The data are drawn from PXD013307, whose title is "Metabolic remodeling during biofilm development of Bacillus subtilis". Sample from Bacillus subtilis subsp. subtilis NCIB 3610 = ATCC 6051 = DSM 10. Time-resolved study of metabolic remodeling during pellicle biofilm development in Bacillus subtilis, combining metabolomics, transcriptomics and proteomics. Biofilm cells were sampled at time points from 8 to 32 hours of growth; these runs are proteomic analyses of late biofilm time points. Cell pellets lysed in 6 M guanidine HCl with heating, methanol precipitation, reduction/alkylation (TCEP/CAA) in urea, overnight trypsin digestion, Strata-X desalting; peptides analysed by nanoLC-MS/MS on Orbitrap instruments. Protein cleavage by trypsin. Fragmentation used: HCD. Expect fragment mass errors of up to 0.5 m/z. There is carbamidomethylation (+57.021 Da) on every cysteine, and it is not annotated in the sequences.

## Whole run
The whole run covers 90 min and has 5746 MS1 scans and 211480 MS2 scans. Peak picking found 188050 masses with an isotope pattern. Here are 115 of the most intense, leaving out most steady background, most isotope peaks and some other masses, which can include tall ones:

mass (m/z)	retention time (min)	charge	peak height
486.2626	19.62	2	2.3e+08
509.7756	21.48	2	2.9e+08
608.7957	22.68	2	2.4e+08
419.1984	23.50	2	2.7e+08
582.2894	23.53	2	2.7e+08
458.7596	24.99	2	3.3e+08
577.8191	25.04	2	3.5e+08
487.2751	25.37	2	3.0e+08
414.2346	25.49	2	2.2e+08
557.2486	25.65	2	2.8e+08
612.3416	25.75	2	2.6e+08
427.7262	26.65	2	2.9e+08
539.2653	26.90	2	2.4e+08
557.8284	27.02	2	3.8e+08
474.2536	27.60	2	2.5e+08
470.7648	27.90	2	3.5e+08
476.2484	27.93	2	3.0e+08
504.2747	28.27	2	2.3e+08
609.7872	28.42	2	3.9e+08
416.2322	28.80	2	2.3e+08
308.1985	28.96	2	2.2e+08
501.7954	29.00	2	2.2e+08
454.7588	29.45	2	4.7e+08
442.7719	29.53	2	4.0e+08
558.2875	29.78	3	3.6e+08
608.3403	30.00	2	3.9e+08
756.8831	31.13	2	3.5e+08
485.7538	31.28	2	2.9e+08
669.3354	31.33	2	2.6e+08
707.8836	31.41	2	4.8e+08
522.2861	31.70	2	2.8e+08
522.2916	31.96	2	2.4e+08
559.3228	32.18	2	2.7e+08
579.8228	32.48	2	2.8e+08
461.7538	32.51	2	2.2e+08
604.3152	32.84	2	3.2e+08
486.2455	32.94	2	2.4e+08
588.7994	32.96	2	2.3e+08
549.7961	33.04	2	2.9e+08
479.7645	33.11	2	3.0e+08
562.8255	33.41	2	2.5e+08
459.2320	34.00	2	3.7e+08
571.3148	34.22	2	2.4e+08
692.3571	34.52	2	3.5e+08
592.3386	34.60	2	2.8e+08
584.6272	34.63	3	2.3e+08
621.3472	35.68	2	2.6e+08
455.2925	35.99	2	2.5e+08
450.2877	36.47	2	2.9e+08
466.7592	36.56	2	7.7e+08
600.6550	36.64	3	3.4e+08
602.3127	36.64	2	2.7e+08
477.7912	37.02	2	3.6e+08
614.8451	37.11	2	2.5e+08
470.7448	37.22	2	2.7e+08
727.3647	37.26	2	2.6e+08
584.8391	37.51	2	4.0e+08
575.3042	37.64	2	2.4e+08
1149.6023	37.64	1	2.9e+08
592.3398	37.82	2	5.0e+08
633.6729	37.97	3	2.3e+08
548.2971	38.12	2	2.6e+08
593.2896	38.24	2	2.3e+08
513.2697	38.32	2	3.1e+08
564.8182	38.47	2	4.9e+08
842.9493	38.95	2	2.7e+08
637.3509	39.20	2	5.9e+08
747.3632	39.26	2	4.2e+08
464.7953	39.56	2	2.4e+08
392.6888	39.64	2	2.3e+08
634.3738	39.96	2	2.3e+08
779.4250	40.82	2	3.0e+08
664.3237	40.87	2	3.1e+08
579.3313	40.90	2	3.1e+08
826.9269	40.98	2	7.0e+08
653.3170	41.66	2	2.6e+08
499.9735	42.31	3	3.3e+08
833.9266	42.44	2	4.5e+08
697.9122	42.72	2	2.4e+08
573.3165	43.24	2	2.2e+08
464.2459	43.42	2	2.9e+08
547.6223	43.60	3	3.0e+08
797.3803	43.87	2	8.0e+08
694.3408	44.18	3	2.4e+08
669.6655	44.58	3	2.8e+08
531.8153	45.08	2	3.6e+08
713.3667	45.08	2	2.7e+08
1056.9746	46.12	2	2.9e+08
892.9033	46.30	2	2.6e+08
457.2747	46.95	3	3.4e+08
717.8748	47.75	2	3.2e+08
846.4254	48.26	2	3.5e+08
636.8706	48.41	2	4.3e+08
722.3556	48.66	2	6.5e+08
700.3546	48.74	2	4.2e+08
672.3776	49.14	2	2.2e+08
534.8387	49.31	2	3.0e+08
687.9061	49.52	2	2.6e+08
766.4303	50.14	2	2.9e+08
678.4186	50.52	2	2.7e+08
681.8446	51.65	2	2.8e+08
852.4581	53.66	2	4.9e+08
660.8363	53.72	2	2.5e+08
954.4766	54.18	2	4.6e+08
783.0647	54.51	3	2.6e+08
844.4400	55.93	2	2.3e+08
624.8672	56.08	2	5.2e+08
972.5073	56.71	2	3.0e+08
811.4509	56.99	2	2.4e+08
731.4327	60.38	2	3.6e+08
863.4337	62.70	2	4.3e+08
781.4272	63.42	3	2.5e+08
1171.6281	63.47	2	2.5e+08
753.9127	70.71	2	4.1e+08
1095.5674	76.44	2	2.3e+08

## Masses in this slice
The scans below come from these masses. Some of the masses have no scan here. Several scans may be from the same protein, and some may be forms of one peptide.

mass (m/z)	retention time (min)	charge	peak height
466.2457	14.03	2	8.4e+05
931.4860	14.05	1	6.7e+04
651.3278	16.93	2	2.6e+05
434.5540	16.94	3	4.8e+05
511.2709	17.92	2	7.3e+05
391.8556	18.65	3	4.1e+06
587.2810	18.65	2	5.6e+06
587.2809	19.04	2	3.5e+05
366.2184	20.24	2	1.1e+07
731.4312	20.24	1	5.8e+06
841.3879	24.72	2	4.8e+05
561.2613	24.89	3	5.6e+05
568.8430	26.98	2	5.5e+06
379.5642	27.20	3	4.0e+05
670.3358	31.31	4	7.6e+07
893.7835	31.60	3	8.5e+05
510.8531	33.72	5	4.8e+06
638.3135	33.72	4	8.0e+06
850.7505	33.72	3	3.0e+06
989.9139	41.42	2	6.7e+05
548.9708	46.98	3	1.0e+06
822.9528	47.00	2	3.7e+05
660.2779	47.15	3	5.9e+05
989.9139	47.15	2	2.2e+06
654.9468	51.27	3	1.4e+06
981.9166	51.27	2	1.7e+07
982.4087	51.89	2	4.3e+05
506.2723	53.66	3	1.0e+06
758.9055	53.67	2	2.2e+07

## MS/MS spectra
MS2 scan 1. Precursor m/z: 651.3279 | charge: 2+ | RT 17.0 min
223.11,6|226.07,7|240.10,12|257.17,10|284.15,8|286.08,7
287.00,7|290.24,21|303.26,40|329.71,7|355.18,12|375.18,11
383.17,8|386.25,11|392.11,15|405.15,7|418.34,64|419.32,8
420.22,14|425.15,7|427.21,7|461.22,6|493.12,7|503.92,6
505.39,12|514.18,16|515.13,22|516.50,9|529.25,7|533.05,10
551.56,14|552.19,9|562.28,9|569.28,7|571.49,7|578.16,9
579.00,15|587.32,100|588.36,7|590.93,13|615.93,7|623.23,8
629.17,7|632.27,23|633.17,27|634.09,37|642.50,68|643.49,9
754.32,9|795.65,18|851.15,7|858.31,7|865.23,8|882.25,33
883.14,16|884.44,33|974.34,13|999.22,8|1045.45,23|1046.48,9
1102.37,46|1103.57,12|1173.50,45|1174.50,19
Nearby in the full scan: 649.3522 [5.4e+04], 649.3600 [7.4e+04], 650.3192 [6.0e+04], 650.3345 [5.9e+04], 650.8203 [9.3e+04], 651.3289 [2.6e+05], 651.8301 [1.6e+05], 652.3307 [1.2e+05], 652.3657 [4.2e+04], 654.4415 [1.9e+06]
Peaks accounted for:
303.26: y2 +RK
418.34: y3 +D
533.05: y4 +D
632.27: y5 +V
882.25: y7 +SY
1045.45: y8 +Y
1102.37: y9 +G
1173.50: y10 +A
587.32: y10++
257.17: b3 +KAG
420.22: b4 +Y
884.44: b8
999.22: b9 +D
286.08: y2-NH3
865.23: y7-NH3
240.10: b3-NH3
392.11: a4
642.50: parent-H2O++
419.32: y3 iso1
883.14: y7 iso1
1046.48: y8 iso1
1174.50: y10 iso1
Candidate sequences:
- KAGYSYVDDRK, probability 0.99

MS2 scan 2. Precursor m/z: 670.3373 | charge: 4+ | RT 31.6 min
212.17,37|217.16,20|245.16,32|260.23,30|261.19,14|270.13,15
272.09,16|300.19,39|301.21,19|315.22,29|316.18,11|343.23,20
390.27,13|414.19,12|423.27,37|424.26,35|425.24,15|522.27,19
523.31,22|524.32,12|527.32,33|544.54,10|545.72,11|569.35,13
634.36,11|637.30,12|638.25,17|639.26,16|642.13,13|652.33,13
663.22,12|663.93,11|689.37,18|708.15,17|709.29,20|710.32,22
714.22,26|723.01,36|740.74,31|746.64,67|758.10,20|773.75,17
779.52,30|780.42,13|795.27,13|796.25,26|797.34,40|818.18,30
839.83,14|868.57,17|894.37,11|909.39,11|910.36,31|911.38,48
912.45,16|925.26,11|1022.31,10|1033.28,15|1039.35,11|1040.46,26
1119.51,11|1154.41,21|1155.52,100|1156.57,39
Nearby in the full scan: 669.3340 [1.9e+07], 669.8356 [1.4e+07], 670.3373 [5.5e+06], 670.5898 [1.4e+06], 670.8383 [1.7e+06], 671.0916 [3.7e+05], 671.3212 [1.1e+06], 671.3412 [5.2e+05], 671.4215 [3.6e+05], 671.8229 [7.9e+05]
Peaks accounted for:
390.27: y3 +SRK
527.32: y4 +H
714.22: y13++
818.18: y15++ +HA
868.57: y16++ +T
925.26: y17++ +I
1033.28: y19++ +SE
689.37: y19+++
723.01: y20+++ +T
1119.51: y21++ +A
746.64: y21+++
343.23: b4
212.17: b3-H2O
779.52: y6 or y22+++
Candidate sequences:
- ATGLVATSEITHATPASFGSHDHSRK, probability 0.99

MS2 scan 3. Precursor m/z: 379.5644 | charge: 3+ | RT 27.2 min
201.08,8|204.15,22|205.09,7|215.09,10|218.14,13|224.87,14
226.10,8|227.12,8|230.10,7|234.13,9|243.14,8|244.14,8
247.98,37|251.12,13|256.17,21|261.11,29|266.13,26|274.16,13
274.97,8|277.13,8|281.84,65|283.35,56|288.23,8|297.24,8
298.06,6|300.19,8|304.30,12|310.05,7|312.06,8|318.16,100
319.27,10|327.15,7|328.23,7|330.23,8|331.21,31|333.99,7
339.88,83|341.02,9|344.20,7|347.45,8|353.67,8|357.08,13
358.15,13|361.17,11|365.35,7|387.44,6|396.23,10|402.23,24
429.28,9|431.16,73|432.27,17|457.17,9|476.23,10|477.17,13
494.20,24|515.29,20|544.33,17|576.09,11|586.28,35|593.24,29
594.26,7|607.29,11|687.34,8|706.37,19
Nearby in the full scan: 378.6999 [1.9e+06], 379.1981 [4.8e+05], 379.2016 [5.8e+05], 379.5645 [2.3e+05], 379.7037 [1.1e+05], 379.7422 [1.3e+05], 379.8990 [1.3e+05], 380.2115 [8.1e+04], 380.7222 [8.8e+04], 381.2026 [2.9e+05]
Peaks accounted for:
204.15: y2 +GK
261.11: y3 +G
318.16: y4 +G
431.16: y5 +L
544.33: y6 +L
266.13: b2 +HK
494.20: b4 +ID
593.24: b5 +V
297.24: b5++
706.37: b6 +L
353.67: b6++
331.21: b10+++
243.14: y3-H2O
361.17: b3-H2O
476.23: b4-H2O
477.17: b4-NH3
288.23: b5-H2O++
432.27: y5 iso1
594.26: b5 iso1
Candidate sequences:
- HKIDVLLGGGK, probability 0.99

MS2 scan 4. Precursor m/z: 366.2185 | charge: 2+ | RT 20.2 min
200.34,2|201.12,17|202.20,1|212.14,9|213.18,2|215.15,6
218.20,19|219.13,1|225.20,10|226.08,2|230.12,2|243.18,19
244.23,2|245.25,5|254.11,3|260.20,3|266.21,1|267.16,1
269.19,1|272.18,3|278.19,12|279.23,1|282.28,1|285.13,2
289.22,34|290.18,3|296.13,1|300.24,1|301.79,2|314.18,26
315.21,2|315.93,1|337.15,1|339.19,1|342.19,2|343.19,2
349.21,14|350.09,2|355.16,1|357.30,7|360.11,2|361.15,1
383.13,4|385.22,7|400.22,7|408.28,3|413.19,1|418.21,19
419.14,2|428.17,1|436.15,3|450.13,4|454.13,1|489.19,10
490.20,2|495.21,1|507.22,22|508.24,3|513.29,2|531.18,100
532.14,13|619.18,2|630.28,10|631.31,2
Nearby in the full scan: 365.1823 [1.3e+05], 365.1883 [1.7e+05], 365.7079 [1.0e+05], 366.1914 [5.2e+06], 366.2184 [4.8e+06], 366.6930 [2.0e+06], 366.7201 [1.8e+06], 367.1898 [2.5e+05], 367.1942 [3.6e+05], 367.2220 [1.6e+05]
Peaks accounted for:
218.20: y2 +AK
289.22: y3 +A
418.21: y4 +E
531.18: y5 +L
630.28: y6 +V
201.12: b2 +TV
314.18: b3 +L
272.18: y3-NH3
400.22: y4-H2O
357.30: parent-H2O++
419.14: y4 iso1
532.14: y5 iso1
631.31: y6 iso1
Candidate sequences:
- TVLEAAK, probability 0.98

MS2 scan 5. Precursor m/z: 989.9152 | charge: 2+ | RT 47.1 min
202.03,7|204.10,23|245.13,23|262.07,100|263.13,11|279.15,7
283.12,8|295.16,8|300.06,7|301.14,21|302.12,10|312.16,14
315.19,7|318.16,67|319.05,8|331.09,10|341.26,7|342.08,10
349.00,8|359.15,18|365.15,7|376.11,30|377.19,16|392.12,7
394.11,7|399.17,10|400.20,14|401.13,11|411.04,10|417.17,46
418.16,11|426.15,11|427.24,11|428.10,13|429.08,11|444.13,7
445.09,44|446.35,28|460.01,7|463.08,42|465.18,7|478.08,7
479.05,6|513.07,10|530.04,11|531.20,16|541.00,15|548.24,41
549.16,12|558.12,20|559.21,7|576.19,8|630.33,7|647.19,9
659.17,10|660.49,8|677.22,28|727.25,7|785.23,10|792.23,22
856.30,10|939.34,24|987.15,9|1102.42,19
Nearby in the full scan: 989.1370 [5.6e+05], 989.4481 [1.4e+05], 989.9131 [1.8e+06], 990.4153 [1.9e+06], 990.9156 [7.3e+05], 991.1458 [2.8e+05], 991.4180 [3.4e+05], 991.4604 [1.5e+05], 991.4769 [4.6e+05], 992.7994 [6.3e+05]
Peaks accounted for:
204.10: y2 +GK
318.16: y3 +N
417.17: y4 +V
548.24: y5 +M
677.22: y6 +E
792.23: y7 +D
939.34: y8 +F
1102.42: y9 +Y
262.07: b2 +NM[+15.9949]
376.11: b3 +N
463.08: b4 +S
576.19: b5 +I
647.19: b6 +A
300.06: y3-H2O
301.14: y3-NH3
399.17: y4-H2O
400.20: y4-NH3
531.20: y5-NH3
245.13: b2-NH3
359.15: b3-NH3
445.09: b4-H2O
558.12: b5-H2O
630.33: b6-NH3
418.16: y4 iso1
549.16: y5 iso1
Candidate sequences:
- NM[+15.9949]NSIADDYFDEMVNGK, probability 0.99

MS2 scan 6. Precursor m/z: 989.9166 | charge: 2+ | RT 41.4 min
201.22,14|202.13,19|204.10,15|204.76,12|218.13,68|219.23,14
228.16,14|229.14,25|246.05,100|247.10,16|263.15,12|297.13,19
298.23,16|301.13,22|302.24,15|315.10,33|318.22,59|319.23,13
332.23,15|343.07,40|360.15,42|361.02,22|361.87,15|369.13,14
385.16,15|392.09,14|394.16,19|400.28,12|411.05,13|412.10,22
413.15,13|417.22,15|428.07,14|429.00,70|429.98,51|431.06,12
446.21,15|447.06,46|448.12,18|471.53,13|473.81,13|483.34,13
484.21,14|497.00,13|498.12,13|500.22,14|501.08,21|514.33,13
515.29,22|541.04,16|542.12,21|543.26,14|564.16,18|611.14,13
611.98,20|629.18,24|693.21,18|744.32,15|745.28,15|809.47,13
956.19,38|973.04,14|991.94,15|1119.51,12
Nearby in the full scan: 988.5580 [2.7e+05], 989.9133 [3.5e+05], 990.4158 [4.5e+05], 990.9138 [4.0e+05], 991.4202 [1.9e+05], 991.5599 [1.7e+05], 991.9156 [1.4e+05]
Same precursor as scan 5, but 6 min earlier. A modification may sit on another residue here, which would move the fragments between the two sites. The peaks in common include scan 5's y2, y3 and y4.
Peaks accounted for:
204.10: y2 +GK
318.22: y3 +N
417.22: y4 +V
564.16: y5 +M[+15.9949]
693.21: y6 +E
246.05: b2 +NM
360.15: b3 +N
447.06: b4 +S
301.13: y3-NH3
228.16: b2-H2O
229.14: b2-NH3
343.07: b3-NH3
429.00: b4-H2O
542.12: b5-H2O
218.13: a2
332.23: a3
448.12: b4 iso1
Candidate sequences:
- NMNSIADDYFDEM[+15.9949]VNGK, probability 0.99

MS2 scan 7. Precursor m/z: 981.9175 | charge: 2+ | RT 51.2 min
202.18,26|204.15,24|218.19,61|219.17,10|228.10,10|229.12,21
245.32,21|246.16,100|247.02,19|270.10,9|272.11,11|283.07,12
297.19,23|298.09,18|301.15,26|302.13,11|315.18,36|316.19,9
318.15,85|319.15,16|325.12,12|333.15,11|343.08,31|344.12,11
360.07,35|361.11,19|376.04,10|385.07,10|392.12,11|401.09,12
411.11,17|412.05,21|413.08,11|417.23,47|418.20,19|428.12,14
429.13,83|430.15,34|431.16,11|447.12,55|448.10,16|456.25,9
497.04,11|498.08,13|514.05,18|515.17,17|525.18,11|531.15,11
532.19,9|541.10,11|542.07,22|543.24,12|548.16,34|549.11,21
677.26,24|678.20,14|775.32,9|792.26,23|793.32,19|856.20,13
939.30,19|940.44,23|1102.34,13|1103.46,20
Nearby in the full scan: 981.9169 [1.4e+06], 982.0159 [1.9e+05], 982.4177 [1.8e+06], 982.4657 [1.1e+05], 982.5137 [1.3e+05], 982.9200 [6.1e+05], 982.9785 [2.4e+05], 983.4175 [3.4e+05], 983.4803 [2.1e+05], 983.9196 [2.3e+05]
Relative to scan 5, this peptide measures about 16.00 Da lighter. The peaks in common include that scan's y2, y3, y4, y5, y6, y7, y8 and y9. Shifted by that mass: that scan's b2 to 246.16, b3 to 360.07, b4 to 447.12.
Peaks accounted for:
204.15: y2 +GK
318.15: y3 +N
417.23: y4 +V
548.16: y5 +M
677.26: y6 +E
792.26: y7 +D
939.30: y8 +F
1102.34: y9 +Y
246.16: b2 +NM
360.07: b3 +N
447.12: b4 +S
301.15: y3-NH3
775.32: y7-NH3
228.10: b2-H2O
343.08: b3-NH3
429.13: b4-H2O
218.19: a2
448.10: b4 iso1
678.20: y6 iso1
Candidate sequences:
- NMNSIADDYFDEMVNGK, probability 0.99

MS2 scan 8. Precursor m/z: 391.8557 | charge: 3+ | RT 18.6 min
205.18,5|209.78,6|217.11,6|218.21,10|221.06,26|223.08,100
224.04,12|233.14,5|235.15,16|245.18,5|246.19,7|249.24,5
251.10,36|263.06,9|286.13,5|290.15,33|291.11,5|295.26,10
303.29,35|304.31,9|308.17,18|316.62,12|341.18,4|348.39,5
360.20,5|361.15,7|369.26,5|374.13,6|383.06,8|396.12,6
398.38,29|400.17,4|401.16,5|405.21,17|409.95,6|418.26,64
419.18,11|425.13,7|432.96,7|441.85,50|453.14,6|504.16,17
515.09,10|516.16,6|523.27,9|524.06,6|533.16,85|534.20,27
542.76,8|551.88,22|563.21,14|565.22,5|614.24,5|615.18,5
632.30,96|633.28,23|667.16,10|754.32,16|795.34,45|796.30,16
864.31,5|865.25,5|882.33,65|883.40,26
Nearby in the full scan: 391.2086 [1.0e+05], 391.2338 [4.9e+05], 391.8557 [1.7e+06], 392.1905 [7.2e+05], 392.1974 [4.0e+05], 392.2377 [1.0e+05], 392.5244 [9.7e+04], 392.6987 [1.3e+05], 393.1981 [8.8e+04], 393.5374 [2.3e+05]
Compared with scan 1, this peptide measures about 128.10 Da lighter. Recurring here: scan 1's y2, y3, y4, y5 and y7. Moved by the same mass, divided by the ion's charge: that scan's y10++ to 523.27 (y8++ here).
Peaks accounted for:
303.29: y2 +RK
418.26: y3 +D
533.16: y4 +D
632.30: y5 +V
316.62: y5++
795.34: y6 +Y
398.38: y6++
882.33: y7 +S
441.85: y7++
523.27: y8++ +Y
551.88: y9++ +G
286.13: y2-NH3
400.17: y3-H2O
401.16: y3-NH3
361.15: b4-H2O
419.18: y3 iso1
534.20: y4 iso1
633.28: y5 iso1
796.30: y6 iso1
883.40: y7 iso1
Candidate sequences:
- AGYSYVDDRK, probability 0.99

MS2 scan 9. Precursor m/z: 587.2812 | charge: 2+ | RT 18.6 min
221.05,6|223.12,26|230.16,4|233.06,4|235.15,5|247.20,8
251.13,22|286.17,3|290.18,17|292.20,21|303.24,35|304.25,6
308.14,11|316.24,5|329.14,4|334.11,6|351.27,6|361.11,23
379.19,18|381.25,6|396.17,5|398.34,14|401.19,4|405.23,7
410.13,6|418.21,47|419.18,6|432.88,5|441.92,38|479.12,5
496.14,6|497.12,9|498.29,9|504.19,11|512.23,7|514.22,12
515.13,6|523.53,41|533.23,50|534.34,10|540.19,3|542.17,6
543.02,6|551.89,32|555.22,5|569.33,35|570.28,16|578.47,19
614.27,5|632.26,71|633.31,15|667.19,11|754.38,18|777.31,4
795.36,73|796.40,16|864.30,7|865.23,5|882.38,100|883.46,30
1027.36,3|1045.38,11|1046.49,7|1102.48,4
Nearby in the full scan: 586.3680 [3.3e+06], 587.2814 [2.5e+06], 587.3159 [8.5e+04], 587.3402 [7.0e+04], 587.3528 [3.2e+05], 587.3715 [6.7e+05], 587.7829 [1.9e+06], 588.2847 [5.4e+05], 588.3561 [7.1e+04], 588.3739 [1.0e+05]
The same neutral mass as scan 8, in a different charge state and at about the same time. Recurring here: that scan's y4, y5, y6, y6++, y7, y7++, y8++ and y9++.
Peaks accounted for:
303.24: y2 +RK
418.21: y3 +D
533.23: y4 +D
632.26: y5 +V
795.36: y6 +Y
398.34: y6++
882.38: y7 +S
441.92: y7++
1045.38: y8 +Y
523.53: y8++
1102.48: y9 +G
551.89: y9++
292.20: b3 +AGY
379.19: b4 +S
542.17: b5 +Y
286.17: y2-NH3
401.19: y3-NH3
614.27: y5-H2O
777.31: y6-H2O
864.30: y7-H2O
361.11: b4-H2O
351.27: a4
578.47: parent-H2O++
419.18: y3 iso1
534.34: y4 iso1
633.31: y5 iso1
796.40: y6 iso1
883.46: y7 iso1
1046.49: y8 iso1
Candidate sequences:
- AGYSYVDDRK, probability 0.99

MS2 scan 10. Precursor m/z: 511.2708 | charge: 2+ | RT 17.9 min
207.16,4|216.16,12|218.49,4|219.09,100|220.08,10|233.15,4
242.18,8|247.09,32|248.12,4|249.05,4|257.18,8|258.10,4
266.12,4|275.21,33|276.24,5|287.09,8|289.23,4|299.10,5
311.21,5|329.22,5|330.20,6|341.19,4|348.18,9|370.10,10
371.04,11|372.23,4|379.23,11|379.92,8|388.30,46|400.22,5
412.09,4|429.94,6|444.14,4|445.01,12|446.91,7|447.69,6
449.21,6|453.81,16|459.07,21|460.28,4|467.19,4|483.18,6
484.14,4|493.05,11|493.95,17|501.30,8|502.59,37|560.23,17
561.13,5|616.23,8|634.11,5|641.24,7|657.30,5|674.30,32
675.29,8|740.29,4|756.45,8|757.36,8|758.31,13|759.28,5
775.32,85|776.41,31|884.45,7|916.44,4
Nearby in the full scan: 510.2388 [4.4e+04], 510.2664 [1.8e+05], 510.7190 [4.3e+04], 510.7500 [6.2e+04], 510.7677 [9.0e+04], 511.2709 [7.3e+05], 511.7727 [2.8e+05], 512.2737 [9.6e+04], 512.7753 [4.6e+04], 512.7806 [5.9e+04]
Peaks accounted for:
275.21: y2 +KK
388.30: y3 +I
459.07: y4 +A
560.23: y5 +T
674.30: y6 +N
775.32: y7 +T
453.81: y8++ +M
247.09: b2 +DM
348.18: b3 +T
634.11: b6 +NTA
257.18: y2-H2O
370.10: y3-H2O
657.30: y6-NH3
757.36: y7-H2O
758.31: y7-NH3
379.23: y7-H2O++
330.20: b3-H2O
444.14: b4-H2O
616.23: b6-H2O
219.09: a2
445.01: b4-NH3 or y8-H2O++
502.59: parent-H2O++
561.13: y5 iso1
675.29: y6 iso1
759.28: y7-NH3 iso1
776.41: y7 iso1
Candidate sequences:
- DMTNTAIKK, probability 0.99

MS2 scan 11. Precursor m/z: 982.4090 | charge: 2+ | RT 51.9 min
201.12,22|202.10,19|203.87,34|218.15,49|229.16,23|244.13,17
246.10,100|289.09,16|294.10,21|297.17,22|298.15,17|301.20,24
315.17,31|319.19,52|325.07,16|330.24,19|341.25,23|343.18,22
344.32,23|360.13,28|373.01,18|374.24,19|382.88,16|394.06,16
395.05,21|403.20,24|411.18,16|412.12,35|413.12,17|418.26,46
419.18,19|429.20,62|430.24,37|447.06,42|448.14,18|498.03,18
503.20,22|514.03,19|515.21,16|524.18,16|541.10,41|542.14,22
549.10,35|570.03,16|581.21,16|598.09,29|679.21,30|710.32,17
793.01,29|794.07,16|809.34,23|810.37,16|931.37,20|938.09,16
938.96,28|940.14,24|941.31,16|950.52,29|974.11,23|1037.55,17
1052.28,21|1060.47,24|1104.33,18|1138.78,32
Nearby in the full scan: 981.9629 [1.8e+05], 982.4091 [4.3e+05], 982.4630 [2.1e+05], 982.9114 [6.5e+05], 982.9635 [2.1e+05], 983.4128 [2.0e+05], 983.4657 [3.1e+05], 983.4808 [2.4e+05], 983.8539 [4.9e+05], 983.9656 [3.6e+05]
Relative to scan 7, this peptide measures about 0.98 Da heavier. Shared peaks include that scan's b2, b3, b4 and y2.
Peaks accounted for:
203.87: y2 +GK
319.19: y3 +N[+0.9840]
418.26: y4 +V
549.10: y5 +M
246.10: b2 +NM
360.13: b3 +N
447.06: b4 +S
429.20: b4-H2O
218.15: a2
Candidate sequences:
- NMNSIADDYFDEMVN[+0.9840]GK, probability 0.95

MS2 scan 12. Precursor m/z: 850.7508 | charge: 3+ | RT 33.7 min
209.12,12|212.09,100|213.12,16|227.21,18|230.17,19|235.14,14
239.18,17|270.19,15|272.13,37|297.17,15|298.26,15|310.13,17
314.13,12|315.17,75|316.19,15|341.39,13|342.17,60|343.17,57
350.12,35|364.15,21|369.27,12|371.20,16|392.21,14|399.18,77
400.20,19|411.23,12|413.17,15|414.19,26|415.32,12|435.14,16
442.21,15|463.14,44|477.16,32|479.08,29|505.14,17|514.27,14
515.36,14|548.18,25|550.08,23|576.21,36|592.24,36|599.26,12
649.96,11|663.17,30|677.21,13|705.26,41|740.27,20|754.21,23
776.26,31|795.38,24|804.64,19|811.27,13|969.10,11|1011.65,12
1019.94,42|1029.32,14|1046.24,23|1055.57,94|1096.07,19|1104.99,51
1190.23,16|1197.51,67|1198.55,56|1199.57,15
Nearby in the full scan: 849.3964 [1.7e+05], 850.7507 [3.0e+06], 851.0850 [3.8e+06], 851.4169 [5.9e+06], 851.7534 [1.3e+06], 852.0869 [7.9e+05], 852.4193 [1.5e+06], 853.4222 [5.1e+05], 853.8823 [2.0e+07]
Against scan 2, this peptide measures about 128.09 Da lighter. Moved by the same mass, divided by the ion's charge: scan 2's y4 to 399.18 (y3 here), y13++ to 649.96 (y12++ here), y15++ to 754.21 (y14++ here), y16++ to 804.64 (y15++ here), y19++ to 969.10 (y18++ here).
Peaks accounted for:
399.18: y3 +HSR
514.27: y4 +D
795.38: y7 +GSH
1029.32: y9 +SF
515.36: y9++
1197.51: y11 +PA
599.26: y11++
649.96: y12++ +T
754.21: y14++ +HA
804.64: y15++ +T
969.10: y18++ +SEI
1019.94: y19++ +T
1104.99: y21++ +VA
230.17: b3 +ATG
442.21: b5 +LV
212.09: b3-H2O
400.20: y3 iso1
1198.55: y11 iso1
Candidate sequences:
- ATGLVATSEITHATPASFGSHDHSR, probability 0.99

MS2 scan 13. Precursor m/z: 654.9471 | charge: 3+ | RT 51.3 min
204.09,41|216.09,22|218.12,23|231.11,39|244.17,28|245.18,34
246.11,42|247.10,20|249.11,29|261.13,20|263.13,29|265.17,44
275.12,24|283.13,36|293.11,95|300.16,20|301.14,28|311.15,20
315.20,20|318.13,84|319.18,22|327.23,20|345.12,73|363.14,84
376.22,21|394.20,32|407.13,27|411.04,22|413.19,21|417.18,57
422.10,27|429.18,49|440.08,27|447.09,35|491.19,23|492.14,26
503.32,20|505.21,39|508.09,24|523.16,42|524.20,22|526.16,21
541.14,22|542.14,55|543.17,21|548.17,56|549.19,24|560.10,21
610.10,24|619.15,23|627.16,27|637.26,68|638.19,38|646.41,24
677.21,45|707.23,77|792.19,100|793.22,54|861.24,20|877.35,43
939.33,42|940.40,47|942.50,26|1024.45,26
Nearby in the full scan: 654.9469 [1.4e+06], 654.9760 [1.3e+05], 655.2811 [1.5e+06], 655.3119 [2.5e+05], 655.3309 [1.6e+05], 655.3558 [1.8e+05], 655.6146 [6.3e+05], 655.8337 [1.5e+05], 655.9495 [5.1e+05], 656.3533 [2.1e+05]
Same neutral mass as scan 7, at another charge and at about the same time. The peaks in common include scan 7's b4, y2, y3, y4, y5, y6, y7 and y8.
Peaks accounted for:
204.09: y2 +GK
318.13: y3 +N
417.18: y4 +V
548.17: y5 +M
677.21: y6 +E
792.19: y7 +D
939.33: y8 +F
246.11: b2 +NM
447.09: b4 +NS
560.10: b5 +I
861.24: b8 +ADD
1024.45: b9 +Y
542.14: b5-H2O
422.10: b8-H2O++
218.12: a2
549.19: y5 iso1
793.22: y7 iso1
Candidate sequences:
- NMNSIADDYFDEMVNGK, probability 0.99

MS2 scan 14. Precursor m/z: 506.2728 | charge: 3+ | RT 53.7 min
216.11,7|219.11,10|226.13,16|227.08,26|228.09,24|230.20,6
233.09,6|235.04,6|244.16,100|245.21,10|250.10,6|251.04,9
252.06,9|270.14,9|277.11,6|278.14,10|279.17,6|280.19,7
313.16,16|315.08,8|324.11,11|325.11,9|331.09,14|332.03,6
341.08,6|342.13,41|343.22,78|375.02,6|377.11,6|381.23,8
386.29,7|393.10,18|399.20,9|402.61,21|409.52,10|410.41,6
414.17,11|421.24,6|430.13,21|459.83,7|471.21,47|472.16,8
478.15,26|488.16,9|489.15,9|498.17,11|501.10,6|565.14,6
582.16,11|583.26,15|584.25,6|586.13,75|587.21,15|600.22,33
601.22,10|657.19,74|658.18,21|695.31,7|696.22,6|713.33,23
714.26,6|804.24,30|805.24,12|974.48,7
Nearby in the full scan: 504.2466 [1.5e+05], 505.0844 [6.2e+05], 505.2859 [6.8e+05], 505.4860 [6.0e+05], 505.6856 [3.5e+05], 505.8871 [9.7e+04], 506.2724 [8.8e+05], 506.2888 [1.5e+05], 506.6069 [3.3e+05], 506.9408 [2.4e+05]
Peaks accounted for:
244.16: y2 +PK
414.17: y4 +GL
471.21: y5 +G
586.13: y6 +D
657.19: y7 +A
804.24: y8 +F
402.61: y8++
974.48: y10 +GL
488.16: y10++
331.09: b3 +DSQ
430.13: b4 +V
600.22: b6 +LG
713.33: b7 +L
226.13: y2-H2O
227.08: y2-NH3
582.16: b6-H2O
583.26: b6-NH3
695.31: b7-H2O
472.16: y5 iso1
584.25: b6-NH3 iso1
587.21: y6 iso1
601.22: b6 iso1
658.18: y7 iso1
714.26: b7 iso1
805.24: y8 iso1
Candidate sequences:
- DSQVLGLFADGGLPK, probability 0.99

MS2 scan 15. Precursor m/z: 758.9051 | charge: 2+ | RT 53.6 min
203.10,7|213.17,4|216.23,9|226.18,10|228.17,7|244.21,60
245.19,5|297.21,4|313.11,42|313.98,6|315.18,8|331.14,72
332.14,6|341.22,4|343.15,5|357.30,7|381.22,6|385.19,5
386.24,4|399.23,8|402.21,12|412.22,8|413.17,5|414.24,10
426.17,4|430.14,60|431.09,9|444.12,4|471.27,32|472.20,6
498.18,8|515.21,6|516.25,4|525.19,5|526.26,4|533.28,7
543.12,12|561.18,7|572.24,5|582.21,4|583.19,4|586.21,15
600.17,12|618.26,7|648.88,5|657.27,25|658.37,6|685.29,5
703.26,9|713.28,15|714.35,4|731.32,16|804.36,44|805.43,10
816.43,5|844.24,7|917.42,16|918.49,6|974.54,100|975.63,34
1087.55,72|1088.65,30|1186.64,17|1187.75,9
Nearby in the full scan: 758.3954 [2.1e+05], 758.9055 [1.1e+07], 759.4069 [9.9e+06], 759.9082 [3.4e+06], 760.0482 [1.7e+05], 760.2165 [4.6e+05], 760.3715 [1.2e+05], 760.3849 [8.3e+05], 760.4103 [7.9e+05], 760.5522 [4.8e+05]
Same neutral mass as scan 14, at another charge and at about the same time. Shared peaks include that scan's b7, y2, y4, y5, y6, y7, y8 and y10.
Peaks accounted for:
244.21: y2 +PK
357.30: y3 +L
414.24: y4 +G
471.27: y5 +G
586.21: y6 +D
657.27: y7 +A
804.36: y8 +F
917.42: y9 +L
974.54: y10 +G
1087.55: y11 +L
1186.64: y12 +V
203.10: b2 +DS
331.14: b3 +Q
430.14: b4 +V
543.12: b5 +L
600.17: b6 +G
713.28: b7 +L
226.18: y2-H2O
313.11: b3-H2O
412.22: b4-H2O
525.19: b5-H2O
582.21: b6-H2O
583.19: b6-NH3
402.21: a4
515.21: a5
572.24: a6
685.29: a7
431.09: b4 iso1
472.20: y5 iso1
658.37: y7 iso1
714.35: b7 iso1
805.43: y8 iso1
918.49: y9 iso1
975.63: y10 iso1
1088.65: y11 iso1
1187.75: y12 iso1
Candidate sequences:
- DSQVLGLFADGGLPK, probability 0.99

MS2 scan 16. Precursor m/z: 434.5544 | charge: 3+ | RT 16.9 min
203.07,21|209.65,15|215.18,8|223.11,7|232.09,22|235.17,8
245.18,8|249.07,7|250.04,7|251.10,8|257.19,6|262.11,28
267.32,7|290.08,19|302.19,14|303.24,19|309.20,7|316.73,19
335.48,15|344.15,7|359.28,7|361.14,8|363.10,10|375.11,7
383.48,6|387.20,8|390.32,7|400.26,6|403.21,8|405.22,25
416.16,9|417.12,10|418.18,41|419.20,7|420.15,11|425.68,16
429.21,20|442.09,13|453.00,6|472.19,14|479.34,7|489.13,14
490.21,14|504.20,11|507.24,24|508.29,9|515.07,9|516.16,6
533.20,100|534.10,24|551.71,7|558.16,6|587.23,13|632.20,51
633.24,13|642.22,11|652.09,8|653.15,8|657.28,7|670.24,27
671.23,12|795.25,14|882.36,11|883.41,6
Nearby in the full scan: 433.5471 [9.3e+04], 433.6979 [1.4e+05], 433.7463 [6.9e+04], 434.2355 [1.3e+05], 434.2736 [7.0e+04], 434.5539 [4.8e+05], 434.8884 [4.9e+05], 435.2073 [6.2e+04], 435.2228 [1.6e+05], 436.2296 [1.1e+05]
The same neutral mass as scan 1, at another charge and at about the same time. Recurring here: that scan's b3, b4, y2, y3, y4, y5, y7 and y10++.
Peaks accounted for:
303.24: y2 +RK
418.18: y3 +D
209.65: y3++
533.20: y4 +D
632.20: y5 +V
316.73: y5++
795.25: y6 +Y
882.36: y7 +S
551.71: y9++ +GY
587.23: y10++ +A
257.19: b3 +KAG
420.15: b4 +Y
507.24: b5 +S
670.24: b6 +Y
400.26: y3-H2O
245.18: b5-H2O++
419.20: y3 iso1
508.29: b5 iso1
534.10: y4 iso1
633.24: y5 iso1
671.23: b6 iso1
883.41: y7 iso1
Candidate sequences:
- KAGYSYVDDRK, probability 0.99

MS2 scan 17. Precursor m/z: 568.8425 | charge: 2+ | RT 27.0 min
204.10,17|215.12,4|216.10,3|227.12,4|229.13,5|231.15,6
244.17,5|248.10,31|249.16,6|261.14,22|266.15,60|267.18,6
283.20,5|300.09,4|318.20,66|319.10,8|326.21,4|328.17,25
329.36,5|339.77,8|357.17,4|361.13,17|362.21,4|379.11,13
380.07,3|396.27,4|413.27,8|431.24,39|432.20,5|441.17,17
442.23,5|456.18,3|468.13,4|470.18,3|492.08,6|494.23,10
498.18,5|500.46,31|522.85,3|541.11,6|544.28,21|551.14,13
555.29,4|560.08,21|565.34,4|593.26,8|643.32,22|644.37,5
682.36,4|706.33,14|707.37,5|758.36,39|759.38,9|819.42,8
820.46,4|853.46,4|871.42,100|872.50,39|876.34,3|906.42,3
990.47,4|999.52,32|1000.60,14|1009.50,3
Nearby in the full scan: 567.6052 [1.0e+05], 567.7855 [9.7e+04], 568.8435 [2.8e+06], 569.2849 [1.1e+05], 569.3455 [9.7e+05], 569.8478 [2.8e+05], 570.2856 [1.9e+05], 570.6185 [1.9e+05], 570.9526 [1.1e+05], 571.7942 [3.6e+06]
The same neutral mass as scan 3, in a different charge state and at about the same time. Shared peaks include scan 3's b4, b5, b6, y2, y3, y4, y5 and y6.
Peaks accounted for:
204.10: y2 +GK
261.14: y3 +G
318.20: y4 +G
431.24: y5 +L
544.28: y6 +L
643.32: y7 +V
758.36: y8 +D
871.42: y9 +I
999.52: y10 +K
500.46: y10++
266.15: b2 +HK
379.11: b3 +I
494.23: b4 +D
593.26: b5 +V
706.33: b6 +L
819.42: b7 +L
990.47: b10 +GGG
300.09: y4-H2O
853.46: y9-H2O
248.10: b2-H2O
361.13: b3-H2O
560.08: parent-H2O++
380.07: b3 iso1
432.20: y5 iso1
644.37: y7 iso1
707.37: b6 iso1
759.38: y8 iso1
820.46: b7 iso1
872.50: y9 iso1
1000.60: y10 iso1
Candidate sequences:
- HKIDVLLGGGK, probability 0.99

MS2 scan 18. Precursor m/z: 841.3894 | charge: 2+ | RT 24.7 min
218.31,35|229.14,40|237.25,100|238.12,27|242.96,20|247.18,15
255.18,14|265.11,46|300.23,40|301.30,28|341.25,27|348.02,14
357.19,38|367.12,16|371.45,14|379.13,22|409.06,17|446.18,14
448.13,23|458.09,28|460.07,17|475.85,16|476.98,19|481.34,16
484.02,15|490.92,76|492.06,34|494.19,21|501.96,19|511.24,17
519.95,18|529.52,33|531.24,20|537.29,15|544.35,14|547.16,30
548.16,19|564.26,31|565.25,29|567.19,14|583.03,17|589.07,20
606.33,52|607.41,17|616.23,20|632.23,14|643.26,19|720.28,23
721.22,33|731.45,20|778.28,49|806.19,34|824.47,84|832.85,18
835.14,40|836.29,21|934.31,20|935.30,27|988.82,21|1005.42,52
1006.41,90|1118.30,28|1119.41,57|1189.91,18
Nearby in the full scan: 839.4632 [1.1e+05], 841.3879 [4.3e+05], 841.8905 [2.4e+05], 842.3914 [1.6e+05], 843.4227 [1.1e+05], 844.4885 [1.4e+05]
Peaks accounted for:
218.31: y2 +AK
606.33: y6
720.28: y7 +N
835.14: y8 +D
934.31: y9 +V
1005.42: y10 +A
1118.30: y11 +I
265.11: b2 +TY
379.13: b3 +N
564.26: b5 +NA
247.18: b2-H2O
547.16: b5-NH3
731.45: b7-NH3
237.25: a2
607.41: y6 iso1
836.29: y8 iso1
Candidate sequences:
- TYNNAIAVDNDGSEAK, probability 0.99

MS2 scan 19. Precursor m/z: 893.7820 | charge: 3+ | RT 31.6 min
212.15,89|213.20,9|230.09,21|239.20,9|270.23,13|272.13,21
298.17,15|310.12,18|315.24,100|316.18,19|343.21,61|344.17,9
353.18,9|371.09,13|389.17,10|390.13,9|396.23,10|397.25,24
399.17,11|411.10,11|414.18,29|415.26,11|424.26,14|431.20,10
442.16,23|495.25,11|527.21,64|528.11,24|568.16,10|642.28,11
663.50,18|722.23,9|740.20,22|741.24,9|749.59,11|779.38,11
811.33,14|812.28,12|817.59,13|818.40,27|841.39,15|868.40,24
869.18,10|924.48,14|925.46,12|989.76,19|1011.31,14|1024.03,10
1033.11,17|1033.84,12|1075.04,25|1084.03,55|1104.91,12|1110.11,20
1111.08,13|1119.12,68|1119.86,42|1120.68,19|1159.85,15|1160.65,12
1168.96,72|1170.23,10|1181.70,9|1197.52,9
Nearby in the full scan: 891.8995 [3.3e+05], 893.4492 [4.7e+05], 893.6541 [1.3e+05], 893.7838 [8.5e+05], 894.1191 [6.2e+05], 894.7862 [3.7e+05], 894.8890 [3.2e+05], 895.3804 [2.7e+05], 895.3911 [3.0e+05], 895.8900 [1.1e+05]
Peaks accounted for:
527.21: y4
642.28: y5 +D
779.38: y6 +H
663.50: y12++
749.59: y14++ +AT
868.40: y16++ +TH
989.76: y18++ +EI
1033.11: y19++ +S
1119.12: y21++ +AT
1168.96: y22++ +V
230.09: b3 +ATG
343.21: b4 +L
442.16: b5 +V
1181.70: b12
212.15: b3-H2O
424.26: b5-H2O
495.25: b6-H2O
528.11: y4 iso1
Candidate sequences:
- ATGLVATSEITHATPASFGSHDHSRK via the M+1 peak, probability 0.99

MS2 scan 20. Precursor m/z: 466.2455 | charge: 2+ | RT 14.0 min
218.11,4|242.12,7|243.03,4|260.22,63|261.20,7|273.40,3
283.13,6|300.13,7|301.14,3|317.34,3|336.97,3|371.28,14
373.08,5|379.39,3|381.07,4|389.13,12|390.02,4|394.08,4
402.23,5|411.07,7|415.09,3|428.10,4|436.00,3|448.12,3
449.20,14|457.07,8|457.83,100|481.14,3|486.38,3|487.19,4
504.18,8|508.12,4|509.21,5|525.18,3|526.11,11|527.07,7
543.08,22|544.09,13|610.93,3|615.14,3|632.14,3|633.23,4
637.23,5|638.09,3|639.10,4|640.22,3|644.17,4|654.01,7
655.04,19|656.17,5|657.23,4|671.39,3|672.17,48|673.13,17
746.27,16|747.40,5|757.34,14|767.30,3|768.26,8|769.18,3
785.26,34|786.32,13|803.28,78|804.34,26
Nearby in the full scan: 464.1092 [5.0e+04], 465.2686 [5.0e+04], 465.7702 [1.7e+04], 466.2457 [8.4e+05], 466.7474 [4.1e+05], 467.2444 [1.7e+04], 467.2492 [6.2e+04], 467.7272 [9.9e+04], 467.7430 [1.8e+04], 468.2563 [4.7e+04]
Peaks accounted for:
260.22: y2 +IK
389.13: y3 +E
504.18: y4 +D
632.14: y5 +Q
746.27: y6 +N
803.28: y7 +G
300.13: b3 +KGN
428.10: b4 +Q
543.08: b5 +D
672.17: b6 +E
785.26: b7 +I
242.12: y2-H2O
283.13: b3-NH3
411.07: b4-NH3
525.18: b5-H2O
526.11: b5-NH3
767.30: b7-H2O
768.26: b7-NH3
390.02: y3 iso1
673.13: b6 iso1
747.40: y6 iso1
769.18: b7-NH3 iso1
786.32: b7 iso1
804.34: y7 iso1
Candidate sequences:
- KGNQDEIK, probability 0.99

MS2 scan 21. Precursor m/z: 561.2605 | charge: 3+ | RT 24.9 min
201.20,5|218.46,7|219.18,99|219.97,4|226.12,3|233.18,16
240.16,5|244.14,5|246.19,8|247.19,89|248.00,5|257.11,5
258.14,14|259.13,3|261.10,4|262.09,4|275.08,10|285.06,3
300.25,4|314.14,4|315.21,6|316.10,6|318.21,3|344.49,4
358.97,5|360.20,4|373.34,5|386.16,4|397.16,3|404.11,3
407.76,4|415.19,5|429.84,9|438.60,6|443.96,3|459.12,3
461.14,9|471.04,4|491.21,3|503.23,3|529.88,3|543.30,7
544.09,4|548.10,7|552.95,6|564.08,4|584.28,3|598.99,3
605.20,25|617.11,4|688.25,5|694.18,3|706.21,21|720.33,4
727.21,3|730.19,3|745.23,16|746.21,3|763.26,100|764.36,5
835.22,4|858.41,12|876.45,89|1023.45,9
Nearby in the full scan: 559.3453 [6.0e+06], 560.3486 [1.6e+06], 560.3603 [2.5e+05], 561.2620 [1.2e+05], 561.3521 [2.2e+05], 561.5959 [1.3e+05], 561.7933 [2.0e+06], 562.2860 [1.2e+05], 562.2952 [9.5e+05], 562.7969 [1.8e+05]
Peaks accounted for:
491.21: y5
720.33: y7 +ND
835.22: y8 +D
503.23: y10++ +AV
247.19: b2-H2O or b4++
Candidate sequences:
- TYNNAIAVDNDGSEAK, probability 0.90

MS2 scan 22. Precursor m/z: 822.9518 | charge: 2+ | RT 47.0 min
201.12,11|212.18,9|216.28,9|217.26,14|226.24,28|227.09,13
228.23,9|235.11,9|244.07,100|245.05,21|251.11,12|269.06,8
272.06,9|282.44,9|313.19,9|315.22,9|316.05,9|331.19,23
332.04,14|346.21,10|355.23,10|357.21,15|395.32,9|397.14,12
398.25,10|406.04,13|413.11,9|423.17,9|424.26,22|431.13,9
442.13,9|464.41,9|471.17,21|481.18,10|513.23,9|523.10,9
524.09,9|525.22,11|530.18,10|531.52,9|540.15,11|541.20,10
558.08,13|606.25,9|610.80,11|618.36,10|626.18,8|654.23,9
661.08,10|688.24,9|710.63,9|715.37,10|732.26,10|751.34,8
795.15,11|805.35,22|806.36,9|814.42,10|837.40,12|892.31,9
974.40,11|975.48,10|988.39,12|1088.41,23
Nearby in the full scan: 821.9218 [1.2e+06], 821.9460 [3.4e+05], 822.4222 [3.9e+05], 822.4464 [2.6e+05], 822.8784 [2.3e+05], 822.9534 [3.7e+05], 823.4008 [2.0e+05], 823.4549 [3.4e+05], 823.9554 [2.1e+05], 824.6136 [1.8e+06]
Relative to scan 14, this peptide measures about 128.09 Da heavier. Recurring here: that scan's y5 and y10. Shifted by that mass: scan 14's b4 to 558.08 (b5 here).
Peaks accounted for:
357.21: y3 +LPK
471.17: y5 +GG
974.40: y10
331.19: b3 +KDS
558.08: b5 +QV
988.39: b9
397.14: y4-NH3
442.13: b4-NH3
540.15: b5-H2O
654.23: b6-NH3
431.13: a4
530.18: a5
244.07: y2 or b2
Candidate sequences:
- KDSQVLGLFADGGLPK, probability 0.99

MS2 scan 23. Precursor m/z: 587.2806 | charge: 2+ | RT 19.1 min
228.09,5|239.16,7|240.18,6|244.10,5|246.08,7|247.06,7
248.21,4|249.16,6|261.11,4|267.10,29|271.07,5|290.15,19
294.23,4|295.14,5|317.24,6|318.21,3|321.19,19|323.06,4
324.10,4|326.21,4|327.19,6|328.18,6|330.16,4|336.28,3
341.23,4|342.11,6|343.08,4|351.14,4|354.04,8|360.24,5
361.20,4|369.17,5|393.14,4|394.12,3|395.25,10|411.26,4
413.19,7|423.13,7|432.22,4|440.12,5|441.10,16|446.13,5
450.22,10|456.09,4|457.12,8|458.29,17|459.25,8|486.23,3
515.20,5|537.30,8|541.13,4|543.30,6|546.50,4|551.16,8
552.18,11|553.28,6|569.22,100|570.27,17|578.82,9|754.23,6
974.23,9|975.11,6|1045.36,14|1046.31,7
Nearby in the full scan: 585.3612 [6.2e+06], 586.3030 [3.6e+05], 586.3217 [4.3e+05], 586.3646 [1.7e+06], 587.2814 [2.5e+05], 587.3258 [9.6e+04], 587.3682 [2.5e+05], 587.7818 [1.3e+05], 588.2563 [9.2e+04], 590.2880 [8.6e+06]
Relative to scan 1, this peptide measures about 128.09 Da lighter. Moved by the same mass: that scan's y3 to 290.15 (y2 here), y7 to 754.23 (y6 here), y9 to 974.23 (y8 here), y10 to 1045.36 (y9 here).
Peaks accounted for:
290.15: y2 +DR
754.23: y6
974.23: y8 +GY
1045.36: y9 +A
486.23: y4-H2O
450.22: y7-H2O++
239.16: b3-H2O
975.11: y8 iso1
1046.31: y9 iso1
Candidate sequences:
- KAGYSYVDDR, probability 0.99

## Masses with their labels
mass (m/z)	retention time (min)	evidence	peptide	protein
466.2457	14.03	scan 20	KGNQDEIK	phoB
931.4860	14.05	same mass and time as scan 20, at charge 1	KGNQDEIK	phoB
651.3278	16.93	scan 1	KAGYSYVDDRK	phoB
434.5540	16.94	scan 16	KAGYSYVDDRK	phoB
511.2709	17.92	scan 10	DMTNTAIKK	phoB
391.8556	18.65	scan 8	AGYSYVDDRK	phoB
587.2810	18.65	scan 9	AGYSYVDDRK	phoB
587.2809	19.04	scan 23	KAGYSYVDDR	phoB
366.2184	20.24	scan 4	TVLEAAK	phoB
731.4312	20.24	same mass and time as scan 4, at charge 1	TVLEAAK	phoB
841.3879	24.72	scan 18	TYNNAIAVDNDGSEAK	phoB
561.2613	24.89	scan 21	TYNNAIAVDNDGSEAK	phoB
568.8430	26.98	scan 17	HKIDVLLGGGK	phoB (or a close relative)
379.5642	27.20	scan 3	HKIDVLLGGGK	phoB (or a close relative)
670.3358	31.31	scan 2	ATGLVATSEITHATPASFGSHDHSRK	phoB
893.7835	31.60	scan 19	ATGLVATSEITHATPASFGSHDHSRK via the M+1 peak	phoB
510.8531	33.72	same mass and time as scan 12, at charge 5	ATGLVATSEITHATPASFGSHDHSR	phoB
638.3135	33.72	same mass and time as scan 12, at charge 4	ATGLVATSEITHATPASFGSHDHSR	phoB
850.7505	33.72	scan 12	ATGLVATSEITHATPASFGSHDHSR	phoB
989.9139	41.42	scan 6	NMNSIADDYFDEM[+15.9949]VNGK	phoB
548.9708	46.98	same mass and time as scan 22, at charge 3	KDSQVLGLFADGGLPK	phoB
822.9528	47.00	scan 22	KDSQVLGLFADGGLPK	phoB
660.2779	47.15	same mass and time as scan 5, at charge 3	NM[+15.9949]NSIADDYFDEMVNGK	phoB
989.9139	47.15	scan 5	NM[+15.9949]NSIADDYFDEMVNGK	phoB
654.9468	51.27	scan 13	NMNSIADDYFDEMVNGK	phoB
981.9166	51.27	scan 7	NMNSIADDYFDEMVNGK	phoB
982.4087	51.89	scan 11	NMNSIADDYFDEMVN[+0.9840]GK	phoB
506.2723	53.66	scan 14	DSQVLGLFADGGLPK	phoB
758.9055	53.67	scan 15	DSQVLGLFADGGLPK	phoB

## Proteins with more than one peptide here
- Scans 1, 2, 3, 4, 5, 6, 7, 8, 9, 10, 11, 12, 13, 14, 15, 16, 17, 18, 19, 20, 21, 22 and 23: 13 peptides of Alkaline phosphatase 3 (phoB, P19405). These scans cover residues 37-44, 114-136, 141-194, 210-220, 226-241 and 254-262 of its 462 residues. 1 of the peptides could also come from a close relative.